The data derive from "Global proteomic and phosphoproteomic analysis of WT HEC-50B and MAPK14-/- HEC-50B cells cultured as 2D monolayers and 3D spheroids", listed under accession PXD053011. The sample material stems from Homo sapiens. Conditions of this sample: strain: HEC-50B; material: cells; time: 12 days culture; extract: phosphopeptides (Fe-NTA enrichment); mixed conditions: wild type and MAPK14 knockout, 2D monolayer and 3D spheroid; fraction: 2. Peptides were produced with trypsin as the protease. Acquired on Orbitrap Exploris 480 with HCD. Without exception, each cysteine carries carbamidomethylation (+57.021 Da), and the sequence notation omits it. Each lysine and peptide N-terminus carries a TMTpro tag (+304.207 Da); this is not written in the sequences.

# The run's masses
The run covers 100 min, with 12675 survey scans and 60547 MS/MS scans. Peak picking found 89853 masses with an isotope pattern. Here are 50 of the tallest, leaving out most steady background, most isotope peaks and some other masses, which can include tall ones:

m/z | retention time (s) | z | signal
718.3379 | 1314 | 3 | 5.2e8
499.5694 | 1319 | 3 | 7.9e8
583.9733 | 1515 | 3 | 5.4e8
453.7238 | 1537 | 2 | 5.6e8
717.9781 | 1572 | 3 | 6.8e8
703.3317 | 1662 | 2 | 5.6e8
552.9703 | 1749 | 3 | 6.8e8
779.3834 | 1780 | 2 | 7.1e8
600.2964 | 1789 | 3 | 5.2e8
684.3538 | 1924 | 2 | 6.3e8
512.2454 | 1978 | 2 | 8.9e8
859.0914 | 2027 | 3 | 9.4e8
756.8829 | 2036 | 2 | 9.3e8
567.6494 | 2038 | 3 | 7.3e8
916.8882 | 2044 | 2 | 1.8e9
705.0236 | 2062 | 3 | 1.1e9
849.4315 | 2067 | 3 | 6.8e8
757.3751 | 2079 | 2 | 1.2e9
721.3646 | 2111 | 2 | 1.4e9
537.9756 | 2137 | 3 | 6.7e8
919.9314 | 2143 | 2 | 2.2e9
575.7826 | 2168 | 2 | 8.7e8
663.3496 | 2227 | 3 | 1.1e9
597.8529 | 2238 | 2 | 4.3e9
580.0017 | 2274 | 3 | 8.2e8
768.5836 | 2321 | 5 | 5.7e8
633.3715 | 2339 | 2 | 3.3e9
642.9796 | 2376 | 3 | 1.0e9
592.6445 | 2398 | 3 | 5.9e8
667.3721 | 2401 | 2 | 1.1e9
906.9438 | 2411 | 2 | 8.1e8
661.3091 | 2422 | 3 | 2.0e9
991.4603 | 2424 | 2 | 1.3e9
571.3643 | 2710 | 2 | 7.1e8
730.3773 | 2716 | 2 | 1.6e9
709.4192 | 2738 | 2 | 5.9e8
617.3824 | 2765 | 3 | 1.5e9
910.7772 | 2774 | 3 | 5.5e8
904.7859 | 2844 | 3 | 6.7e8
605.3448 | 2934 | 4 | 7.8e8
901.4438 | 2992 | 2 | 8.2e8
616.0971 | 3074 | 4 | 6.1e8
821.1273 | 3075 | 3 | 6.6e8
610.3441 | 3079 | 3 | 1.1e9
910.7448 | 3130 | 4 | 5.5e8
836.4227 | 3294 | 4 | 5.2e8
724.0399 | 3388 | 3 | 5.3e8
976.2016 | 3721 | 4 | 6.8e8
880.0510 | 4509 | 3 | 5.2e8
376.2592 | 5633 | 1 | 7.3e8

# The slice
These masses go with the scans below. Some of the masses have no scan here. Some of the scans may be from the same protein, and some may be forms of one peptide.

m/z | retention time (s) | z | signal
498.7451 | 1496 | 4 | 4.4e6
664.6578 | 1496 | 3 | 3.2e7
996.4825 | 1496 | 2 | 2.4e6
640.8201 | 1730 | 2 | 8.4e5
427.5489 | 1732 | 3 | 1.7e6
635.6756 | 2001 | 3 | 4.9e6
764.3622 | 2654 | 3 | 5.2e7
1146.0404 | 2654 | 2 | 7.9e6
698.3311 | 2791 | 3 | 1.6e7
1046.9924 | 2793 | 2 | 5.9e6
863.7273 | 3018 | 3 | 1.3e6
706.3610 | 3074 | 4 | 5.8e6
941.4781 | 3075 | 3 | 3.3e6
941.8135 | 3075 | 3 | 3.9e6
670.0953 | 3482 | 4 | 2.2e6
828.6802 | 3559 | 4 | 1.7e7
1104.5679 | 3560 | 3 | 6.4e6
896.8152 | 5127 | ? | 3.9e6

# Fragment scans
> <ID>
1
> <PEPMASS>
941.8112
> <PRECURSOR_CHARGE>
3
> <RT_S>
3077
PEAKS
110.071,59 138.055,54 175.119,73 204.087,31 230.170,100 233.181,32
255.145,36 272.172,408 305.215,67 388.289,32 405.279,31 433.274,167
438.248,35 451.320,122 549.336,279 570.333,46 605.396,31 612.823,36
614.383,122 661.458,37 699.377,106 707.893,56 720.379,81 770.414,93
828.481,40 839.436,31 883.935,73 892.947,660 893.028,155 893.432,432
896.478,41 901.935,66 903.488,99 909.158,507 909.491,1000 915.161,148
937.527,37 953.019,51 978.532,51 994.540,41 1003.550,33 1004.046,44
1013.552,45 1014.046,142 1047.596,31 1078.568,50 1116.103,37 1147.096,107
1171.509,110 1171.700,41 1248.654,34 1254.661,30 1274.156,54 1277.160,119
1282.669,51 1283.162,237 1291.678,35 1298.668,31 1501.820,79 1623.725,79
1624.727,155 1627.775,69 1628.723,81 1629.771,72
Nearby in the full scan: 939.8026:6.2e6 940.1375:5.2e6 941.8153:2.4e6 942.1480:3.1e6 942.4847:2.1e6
Hits:
1) QHEAPSNRPLN(deam)ELLTPQGPS(ph)PR (confidence 0.90)
Protein: Serine/threonine-protein kinase A-Raf (ARAF, P10398)
Assignments: 909.49 is precursor-H3PO4(3+)+i, 909.16 is precursor-H3PO4(3+), 272.17 is y2, 433.27 is b1, 1014.05 is y19-H3PO4(2+), 1147.10 is y21-H3PO4(2+), 699.38 is b3, 770.41 is b4, 720.38 is y7-H3PO4, 1501.82 is y14-H3PO4, 175.12 is y1, 305.22 is cleaved tag, 110.07 is Imm-H, 953.02 is b14(2+), 978.53 is y18-H3PO4(2+), 1078.57 is y20-H3PO4(2+), 570.33 is b2, 1004.05 is b15(2+)+i, 896.48 is b13(2+), 994.54 is b15-H2O(2+), 1116.10 is b17(2+), 255.15 is y2-NH3, 612.82 is b8(2+), 438.25 is y4-H3PO4, 1291.68 is y12-H3PO4, 1003.55 is b15(2+), 405.28 is a1, 1047.60 is y10-H3PO4

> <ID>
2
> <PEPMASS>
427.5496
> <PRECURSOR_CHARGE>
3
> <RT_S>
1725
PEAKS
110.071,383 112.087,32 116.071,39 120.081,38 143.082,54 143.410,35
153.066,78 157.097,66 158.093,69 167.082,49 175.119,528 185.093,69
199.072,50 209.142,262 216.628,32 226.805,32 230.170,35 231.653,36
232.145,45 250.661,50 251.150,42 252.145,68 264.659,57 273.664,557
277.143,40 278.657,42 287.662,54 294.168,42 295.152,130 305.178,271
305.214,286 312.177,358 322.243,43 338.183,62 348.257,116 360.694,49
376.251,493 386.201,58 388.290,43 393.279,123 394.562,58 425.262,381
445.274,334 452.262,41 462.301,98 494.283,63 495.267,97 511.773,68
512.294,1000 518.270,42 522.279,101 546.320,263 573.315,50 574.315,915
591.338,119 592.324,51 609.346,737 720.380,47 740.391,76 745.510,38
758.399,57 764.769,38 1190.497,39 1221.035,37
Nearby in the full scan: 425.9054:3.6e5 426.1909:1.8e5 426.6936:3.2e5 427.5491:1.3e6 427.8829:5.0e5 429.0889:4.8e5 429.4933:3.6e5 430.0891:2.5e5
Hits:
1) AS(ph)EPSLHR (confidence 0.99)
Protein: Serine/threonine-protein kinase A-Raf (ARAF, P10398) (or a close relative)
Assignments: 512.29 is y4, 574.32 is b3-H3PO4, 609.35 is y5, 175.12 is y1, 376.25 is b1, 110.07 is Imm-H, 425.26 is y3, 312.18 is y2, 445.27 is b2-H3PO4, 305.21 is cleaved tag, 305.18 is y5(2+), 295.15 is y2-NH3, 591.34 is y5-H2O, 348.26 is a1, 495.27 is y4-NH3, 158.09 is y1-NH3, 185.09 is int PS, 157.10 is int PS-CO, 494.28 is y4-H2O, 338.18 is int SLH, 758.40 is b5-H3PO4, 592.32 is y5-NH3, 167.08 is int PS-H2O, 360.69 is y6-H2O(2+), 720.38 is y6-H2O, 251.15 is int LH, 294.17 is y2-H2O, 112.09 is Imm-R-NH3

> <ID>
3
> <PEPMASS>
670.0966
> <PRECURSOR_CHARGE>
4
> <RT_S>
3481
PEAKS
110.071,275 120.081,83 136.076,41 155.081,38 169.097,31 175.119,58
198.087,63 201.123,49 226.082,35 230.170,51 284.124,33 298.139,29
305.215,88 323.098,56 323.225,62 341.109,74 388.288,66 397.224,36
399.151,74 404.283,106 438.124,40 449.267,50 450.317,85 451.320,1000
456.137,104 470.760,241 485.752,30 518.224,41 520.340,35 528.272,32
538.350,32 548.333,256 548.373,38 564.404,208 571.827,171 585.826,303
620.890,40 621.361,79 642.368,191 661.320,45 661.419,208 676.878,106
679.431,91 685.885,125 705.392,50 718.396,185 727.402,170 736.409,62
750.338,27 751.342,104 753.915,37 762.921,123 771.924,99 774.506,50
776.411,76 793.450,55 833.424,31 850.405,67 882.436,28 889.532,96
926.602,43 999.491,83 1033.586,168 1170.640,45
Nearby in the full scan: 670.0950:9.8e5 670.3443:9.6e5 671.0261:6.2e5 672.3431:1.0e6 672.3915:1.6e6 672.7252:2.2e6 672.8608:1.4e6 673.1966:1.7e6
Hits:
1) GSVILDSGHLSTASSS(ph)DDLK (confidence 0.30)
2) GSVILDSGHLSTASS(ph)SDDLK (confidence 0.25)
3) GSVILDSGHLSTAS(ph)SSDDLK (confidence 0.20)
4) GSVILDSGHLS(ph)TASSSDDLK (confidence 0.15)
The fragments leave the site open.
Protein: Unconventional myosin-XVIIIa (MYO18A, Q92614)
Assignments for the first candidate: 451.32 is y1, 585.83 is b9(2+), 110.07 is Imm-H, 548.33 is b3, 661.42 is b4, 564.40 is y2, 642.37 is b10(2+), 727.40 is b12-H2O(2+), 1033.59 is b8, 685.89 is b11(2+), 762.92 is b13-H2O(2+), 676.88 is b11-H2O(2+), 771.92 is b13(2+), 889.53 is b6, 679.43 is y3, 305.22 is cleaved tag, 736.41 is b12(2+), 449.27 is b2, 774.51 is b5, 201.12 is int LS, 1170.64 is b9, 520.34 is a3

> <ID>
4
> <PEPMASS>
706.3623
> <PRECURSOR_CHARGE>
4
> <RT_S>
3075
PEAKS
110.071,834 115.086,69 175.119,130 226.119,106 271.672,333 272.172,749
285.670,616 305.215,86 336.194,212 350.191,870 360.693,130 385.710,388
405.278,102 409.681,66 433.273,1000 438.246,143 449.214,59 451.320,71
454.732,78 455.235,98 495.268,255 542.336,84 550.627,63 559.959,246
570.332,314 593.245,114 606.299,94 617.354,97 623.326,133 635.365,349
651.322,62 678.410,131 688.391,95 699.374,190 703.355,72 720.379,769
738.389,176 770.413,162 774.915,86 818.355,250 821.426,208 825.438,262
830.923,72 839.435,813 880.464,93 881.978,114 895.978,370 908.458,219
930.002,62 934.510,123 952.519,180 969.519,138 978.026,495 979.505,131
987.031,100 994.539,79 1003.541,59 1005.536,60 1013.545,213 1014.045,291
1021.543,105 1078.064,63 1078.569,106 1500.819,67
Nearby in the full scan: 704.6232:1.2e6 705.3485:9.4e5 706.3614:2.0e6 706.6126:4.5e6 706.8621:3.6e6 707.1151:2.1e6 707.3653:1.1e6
Compared with scan 1, the neutral mass is about 0.99 Da lighter. Recurring here: that scan's b1, b2, b3, b4, y1 and y2. Moved by the same mass, divided by the ion's charge: that scan's b13(2+) to 895.98, b14(2+) to 952.52.
Hits:
1) QHEAPSNRPLNELLTPQGPS(ph)PR (confidence 0.99)
Protein: Serine/threonine-protein kinase A-Raf (ARAF, P10398)
Assignments: 433.27 is b1, 350.19 is b3(2+), 110.07 is Imm-H, 839.44 is b12(2+), 720.38 is y7-H3PO4, 272.17 is y2, 285.67 is b2(2+), 978.03 is y18-H3PO4(2+), 385.71 is b4(2+), 895.98 is b13(2+), 570.33 is b2, 1014.05 is y19-H3PO4(2+)+i, 495.27 is y5-H3PO4, 818.36 is y7, 559.96 is b12(3+), 1013.55 is y19-H3PO4(2+), 821.43 is y8-H3PO4, 699.37 is b3, 952.52 is b14(2+), 770.41 is b4, 438.25 is y4-H3PO4, 623.33 is y6-H3PO4, 360.69 is y7-H3PO4(2+), 175.12 is y1, 934.51 is y9-H3PO4, 593.25 is y5, 226.12 is int PQ, 1078.57 is y20-H3PO4(2+)+i, 405.28 is a1, 455.24 is int PSNR, 774.92 is b11(2+), 305.22 is cleaved tag, 542.34 is a2, 994.54 is b15-NH3(2+), 830.92 is b12-NH3(2+), 1500.82 is y14-H3PO4, 409.68 is y7(2+), 1078.06 is y20-H3PO4(2+)

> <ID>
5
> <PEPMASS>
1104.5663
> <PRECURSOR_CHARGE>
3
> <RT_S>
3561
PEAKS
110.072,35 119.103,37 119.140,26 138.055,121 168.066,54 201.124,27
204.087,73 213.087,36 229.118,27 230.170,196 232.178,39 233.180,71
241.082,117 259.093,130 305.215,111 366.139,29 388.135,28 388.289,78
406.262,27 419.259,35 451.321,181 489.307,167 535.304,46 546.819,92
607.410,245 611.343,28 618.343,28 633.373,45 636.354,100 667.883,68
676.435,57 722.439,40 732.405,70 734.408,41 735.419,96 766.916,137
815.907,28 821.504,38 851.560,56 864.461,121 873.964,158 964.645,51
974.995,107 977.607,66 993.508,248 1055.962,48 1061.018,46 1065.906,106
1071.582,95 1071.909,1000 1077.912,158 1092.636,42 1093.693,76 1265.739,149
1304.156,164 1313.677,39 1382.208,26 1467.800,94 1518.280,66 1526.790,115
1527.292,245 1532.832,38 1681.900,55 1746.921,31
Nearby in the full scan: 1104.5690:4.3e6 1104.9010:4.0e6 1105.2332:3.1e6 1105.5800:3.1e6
Hits:
1) NKLEGDSDVDS(ph)ELEDRVDGVK (confidence 0.99)
Protein: Unconventional myosin-XVIIIa (MYO18A, Q92614)
Assignments: 1071.91 is precursor-H3PO4(3+), 607.41 is y3, 451.32 is y1, 489.31 is y6(2+), 1304.16 is b18-H3PO4(2+), 873.96 is y13-H3PO4(2+), 1265.74 is b6, 766.92 is y11-H3PO4(2+), 305.22 is cleaved tag, 975.00 is y15-H3PO4(2+), 1467.80 is b8, 546.82 is y7(2+), 1093.69 is b4, 732.41 is y10(2+), 667.88 is y9(2+), 977.61 is y6, 851.56 is b2, 1681.90 is b10, 964.65 is b3, 1061.02 is y17-H3PO4(2+), 633.37 is b6(2+), 1092.64 is y7, 734.41 is b8(2+), 722.44 is y4, 1532.83 is y11-H3PO4, 821.50 is y5, 419.26 is b1, 1746.92 is y13-H3PO4, 611.34 is y8(2+), 815.91 is y11(2+), 1382.21 is b20-H3PO4(2+)

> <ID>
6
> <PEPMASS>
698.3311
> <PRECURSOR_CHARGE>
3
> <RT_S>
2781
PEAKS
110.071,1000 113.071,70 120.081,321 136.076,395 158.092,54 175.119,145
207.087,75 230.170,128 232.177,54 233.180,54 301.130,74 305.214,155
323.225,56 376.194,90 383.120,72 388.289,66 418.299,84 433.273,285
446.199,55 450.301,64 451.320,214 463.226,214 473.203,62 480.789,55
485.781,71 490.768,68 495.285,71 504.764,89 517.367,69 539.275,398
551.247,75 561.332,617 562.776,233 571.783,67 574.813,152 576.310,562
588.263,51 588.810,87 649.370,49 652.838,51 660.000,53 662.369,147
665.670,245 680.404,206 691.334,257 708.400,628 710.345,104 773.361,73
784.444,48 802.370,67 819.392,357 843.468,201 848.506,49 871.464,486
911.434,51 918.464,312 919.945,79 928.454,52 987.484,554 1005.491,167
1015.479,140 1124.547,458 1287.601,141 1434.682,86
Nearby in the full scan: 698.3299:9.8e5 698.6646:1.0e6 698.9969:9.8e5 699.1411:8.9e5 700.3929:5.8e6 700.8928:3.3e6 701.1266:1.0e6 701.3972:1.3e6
Hits:
1) QQFYHS(ph)VQDLSGGSR (confidence 0.99)
Protein: Serine/threonine-protein kinase A-Raf (ARAF, P10398)
Assignments: 110.07 is Imm-H, 708.40 is b3, 561.33 is b2, 576.31 is y6, 987.48 is y10-H3PO4, 871.46 is b4, 1124.55 is y11-H3PO4, 539.28 is b6-H3PO4(2+), 136.08 is Imm-Y, 819.39 is y8, 120.08 is Imm-F, 918.46 is y9, 433.27 is b1, 691.33 is y7, 665.67 is precursor-H3PO4(3+), 562.78 is y11-H3PO4(2+), 463.23 is y5, 680.40 is a3, 843.47 is a4, 305.21 is cleaved tag, 175.12 is y1, 1287.60 is y12-H3PO4, 376.19 is y4, 504.76 is b5(2+), 588.81 is b7-H3PO4(2+), 1434.68 is y13-H3PO4, 301.13 is int YH, 802.37 is y8-NH3, 446.20 is y5-NH3, 158.09 is y1-NH3, 588.26 is b6(2+), 652.84 is b8-H3PO4(2+)

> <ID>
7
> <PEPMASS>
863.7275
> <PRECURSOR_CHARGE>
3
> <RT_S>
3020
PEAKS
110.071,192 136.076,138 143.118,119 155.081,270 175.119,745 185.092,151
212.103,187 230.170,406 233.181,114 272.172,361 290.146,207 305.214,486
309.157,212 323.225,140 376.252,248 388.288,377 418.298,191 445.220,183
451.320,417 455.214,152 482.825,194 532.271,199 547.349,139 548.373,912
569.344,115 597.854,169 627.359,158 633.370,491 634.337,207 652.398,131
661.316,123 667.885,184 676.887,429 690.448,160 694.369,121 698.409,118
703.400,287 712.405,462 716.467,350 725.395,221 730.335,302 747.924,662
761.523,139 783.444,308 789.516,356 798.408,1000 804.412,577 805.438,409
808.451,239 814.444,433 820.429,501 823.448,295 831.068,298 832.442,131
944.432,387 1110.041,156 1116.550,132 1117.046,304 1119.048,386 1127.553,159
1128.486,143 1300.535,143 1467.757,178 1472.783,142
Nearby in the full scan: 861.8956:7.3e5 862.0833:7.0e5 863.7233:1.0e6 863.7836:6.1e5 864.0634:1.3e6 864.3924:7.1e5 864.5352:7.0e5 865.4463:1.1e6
Hits:
1) NKLEGDS(ph)DVDS(ph)ELEDR (confidence 0.99)
Protein: Unconventional myosin-XVIIIa (MYO18A, Q92614)
Assignments: 175.12 is y1, 633.37 is b6(2+), 305.21 is cleaved tag, 944.43 is y8-H3PO4, 730.34 is y6-H3PO4, 831.07 is precursor-H3PO4(3+), 725.40 is b8-H3PO4(2+), 290.15 is y2, 532.27 is y4, 482.83 is b3(2+), 667.89 is b7-H3PO4(2+), 547.35 is b4(2+), 832.44 is b10-H3PO4(2+), 661.32 is y5

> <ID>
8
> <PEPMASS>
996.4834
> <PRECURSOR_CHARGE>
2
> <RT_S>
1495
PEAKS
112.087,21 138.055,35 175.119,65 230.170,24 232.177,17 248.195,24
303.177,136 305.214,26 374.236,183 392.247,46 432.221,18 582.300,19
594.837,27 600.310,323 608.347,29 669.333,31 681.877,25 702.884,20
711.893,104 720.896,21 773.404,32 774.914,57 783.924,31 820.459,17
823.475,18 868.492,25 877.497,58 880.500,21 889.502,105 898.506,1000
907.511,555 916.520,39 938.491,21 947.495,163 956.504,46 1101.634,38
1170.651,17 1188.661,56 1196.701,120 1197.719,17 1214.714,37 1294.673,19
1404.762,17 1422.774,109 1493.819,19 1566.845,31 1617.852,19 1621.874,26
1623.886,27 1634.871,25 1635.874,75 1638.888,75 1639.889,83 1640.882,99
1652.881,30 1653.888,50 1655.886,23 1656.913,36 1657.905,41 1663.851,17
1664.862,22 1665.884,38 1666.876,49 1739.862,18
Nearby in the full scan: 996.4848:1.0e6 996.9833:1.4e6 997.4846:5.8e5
Hits:
1) S(ph)PHSKS(ph)PAEQR (confidence 0.99)
Protein: Serine/threonine-protein kinase A-Raf (ARAF, P10398)
Assignments: 600.31 is y5, 947.50 is precursor-H3PO4(2+), 303.18 is y2, 1422.77 is y10-H3PO4, 711.89 is y10-H3PO4(2+), 175.12 is y1, 1188.66 is y8-H3PO4, 1101.63 is y7-H3PO4, 669.33 is y6-H3PO4, 608.35 is b3-H3PO4, 594.84 is y8-H3PO4(2+), 305.21 is cleaved tag, 112.09 is Imm-R-NH3, 1294.67 is b6-H3PO4, 582.30 is y5-H2O, 432.22 is y3

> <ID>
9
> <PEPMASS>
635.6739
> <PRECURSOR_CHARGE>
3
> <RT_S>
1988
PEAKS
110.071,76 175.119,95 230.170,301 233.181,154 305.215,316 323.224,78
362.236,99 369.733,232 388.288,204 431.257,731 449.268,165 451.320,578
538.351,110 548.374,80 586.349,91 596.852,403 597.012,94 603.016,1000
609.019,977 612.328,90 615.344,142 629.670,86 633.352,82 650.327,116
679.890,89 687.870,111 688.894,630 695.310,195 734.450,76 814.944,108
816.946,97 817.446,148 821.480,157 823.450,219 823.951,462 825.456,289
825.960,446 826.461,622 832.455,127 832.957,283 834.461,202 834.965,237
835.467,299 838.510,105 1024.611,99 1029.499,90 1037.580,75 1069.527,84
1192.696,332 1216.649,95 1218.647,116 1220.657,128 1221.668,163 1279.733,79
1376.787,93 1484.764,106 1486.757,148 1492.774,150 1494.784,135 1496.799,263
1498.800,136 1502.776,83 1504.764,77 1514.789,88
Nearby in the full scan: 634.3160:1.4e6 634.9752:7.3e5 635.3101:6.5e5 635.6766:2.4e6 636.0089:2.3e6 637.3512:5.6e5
Hits:
1) GS(ph)PSPASVSSGRK (confidence 0.80)
2) GSPS(ph)PASVSSGRK (confidence 0.20)
The fragments leave the site open.
Protein: Serine/threonine-protein kinase A-Raf (ARAF, P10398)
Assignments for the first candidate: 603.02 is precursor-H3PO4(3+), 431.26 is b2-H3PO4, 688.89 is y11(2+), 451.32 is y1, 596.85 is y9(2+), 1192.70 is y9, 305.22 is cleaved tag, 695.31 is b4-H2O, 821.48 is y5-NH3, 615.34 is b4-H3PO4, 838.51 is y5, 362.24 is b1, 1024.61 is y7, 1376.79 is y11, 679.89 is y11-H2O(2+), 629.67 is precursor-H2O(3+), 1279.73 is y10, 734.45 is y4-NH3

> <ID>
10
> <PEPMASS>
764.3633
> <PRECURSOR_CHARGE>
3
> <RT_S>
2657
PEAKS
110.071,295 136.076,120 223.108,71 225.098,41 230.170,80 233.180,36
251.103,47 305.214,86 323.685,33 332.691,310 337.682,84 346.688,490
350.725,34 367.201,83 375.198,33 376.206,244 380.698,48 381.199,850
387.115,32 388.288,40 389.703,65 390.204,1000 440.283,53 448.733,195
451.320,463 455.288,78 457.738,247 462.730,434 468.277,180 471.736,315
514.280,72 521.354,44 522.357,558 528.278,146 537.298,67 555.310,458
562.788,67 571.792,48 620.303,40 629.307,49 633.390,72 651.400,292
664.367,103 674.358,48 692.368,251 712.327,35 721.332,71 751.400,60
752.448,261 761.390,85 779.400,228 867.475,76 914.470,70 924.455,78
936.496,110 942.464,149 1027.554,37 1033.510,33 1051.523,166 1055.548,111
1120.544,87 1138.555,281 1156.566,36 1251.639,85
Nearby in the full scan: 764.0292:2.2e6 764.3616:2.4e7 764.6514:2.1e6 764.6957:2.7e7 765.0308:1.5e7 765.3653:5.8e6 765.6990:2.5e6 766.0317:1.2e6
Hits:
1) YSHSYLSDS(ph)DTEAK (confidence 0.95)
2) YSHSYLS(ph)DSDTEAK (confidence 0.05)
The fragments leave the site open.
Protein: Unconventional myosin-XVIIIa (MYO18A, Q92614)
Assignments for the first candidate: 390.20 is b4(2+), 381.20 is b4-H2O(2+), 522.36 is y2, 346.69 is b3(2+), 451.32 is y1, 555.31 is b2, 462.73 is b5-H2O(2+), 471.74 is b5(2+), 110.07 is Imm-H, 651.40 is y3, 1138.56 is y8-H3PO4, 752.45 is y4, 692.37 is b3, 779.40 is b4, 468.28 is b1, 1051.52 is y7-H3PO4, 942.46 is b5, 528.28 is b6(2+), 136.08 is Imm-Y, 1055.55 is b6, 936.50 is y6-H3PO4, 305.21 is cleaved tag, 761.39 is b4-H2O, 1251.64 is y9-H3PO4, 337.68 is b3-H2O(2+), 924.46 is b5-H2O, 867.48 is y5, 633.39 is y3-H2O, 721.33 is b10-H3PO4(2+), 223.11 is int SY-CO, 914.47 is a5, 537.30 is b2-H2O, 562.79 is b7-H2O(2+), 751.40 is a4, 440.28 is a1, 629.31 is b8(2+), 571.79 is b7(2+), 674.36 is b3-H2O, 251.10 is int SY, 225.10 is int SH, 620.30 is b8-H2O(2+), 1027.55 is a6

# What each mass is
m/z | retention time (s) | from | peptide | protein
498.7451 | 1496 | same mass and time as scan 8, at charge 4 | S(ph)PHSKS(ph)PAEQR | ARAF
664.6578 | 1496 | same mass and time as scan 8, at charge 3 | S(ph)PHSKS(ph)PAEQR | ARAF
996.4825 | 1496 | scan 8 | S(ph)PHSKS(ph)PAEQR | ARAF
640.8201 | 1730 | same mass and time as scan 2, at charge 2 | AS(ph)EPSLHR | ARAF (or a close relative)
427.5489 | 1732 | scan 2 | AS(ph)EPSLHR | ARAF (or a close relative)
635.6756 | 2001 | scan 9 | GS(ph)PSPASVSSGRK (site uncertain) | ARAF
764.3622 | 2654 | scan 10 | YSHSYLSDS(ph)DTEAK (site uncertain) | MYO18A
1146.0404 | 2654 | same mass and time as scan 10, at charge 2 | YSHSYLSDS(ph)DTEAK (site uncertain) | MYO18A
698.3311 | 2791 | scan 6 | QQFYHS(ph)VQDLSGGSR | ARAF
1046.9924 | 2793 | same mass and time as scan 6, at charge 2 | QQFYHS(ph)VQDLSGGSR | ARAF
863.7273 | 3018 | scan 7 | NKLEGDS(ph)DVDS(ph)ELEDR | MYO18A
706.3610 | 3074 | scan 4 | QHEAPSNRPLNELLTPQGPS(ph)PR | ARAF
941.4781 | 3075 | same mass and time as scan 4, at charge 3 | QHEAPSNRPLNELLTPQGPS(ph)PR | ARAF
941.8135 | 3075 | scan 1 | QHEAPSNRPLN(deam)ELLTPQGPS(ph)PR | ARAF
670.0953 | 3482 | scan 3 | GSVILDSGHLSTASSS(ph)DDLK (site uncertain) | MYO18A
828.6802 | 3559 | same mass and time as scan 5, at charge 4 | NKLEGDSDVDS(ph)ELEDRVDGVK | MYO18A
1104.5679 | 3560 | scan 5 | NKLEGDSDVDS(ph)ELEDRVDGVK | MYO18A
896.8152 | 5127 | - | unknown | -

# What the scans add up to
- Scans 1, 2, 4, 6, 8 and 9: 5 peptides of Serine/threonine-protein kinase A-Raf (ARAF, P10398). These scans cover residues 152-188, 256-279 and 581-588 of its 606 residues. 1 of the peptides could also come from a close relative.
- Scans 3, 5, 7 and 10: 4 peptides of Unconventional myosin-XVIIIa (MYO18A, Q92614). These scans cover residues 88-107, 1964-1984 and 2035-2048 of its 2054 residues.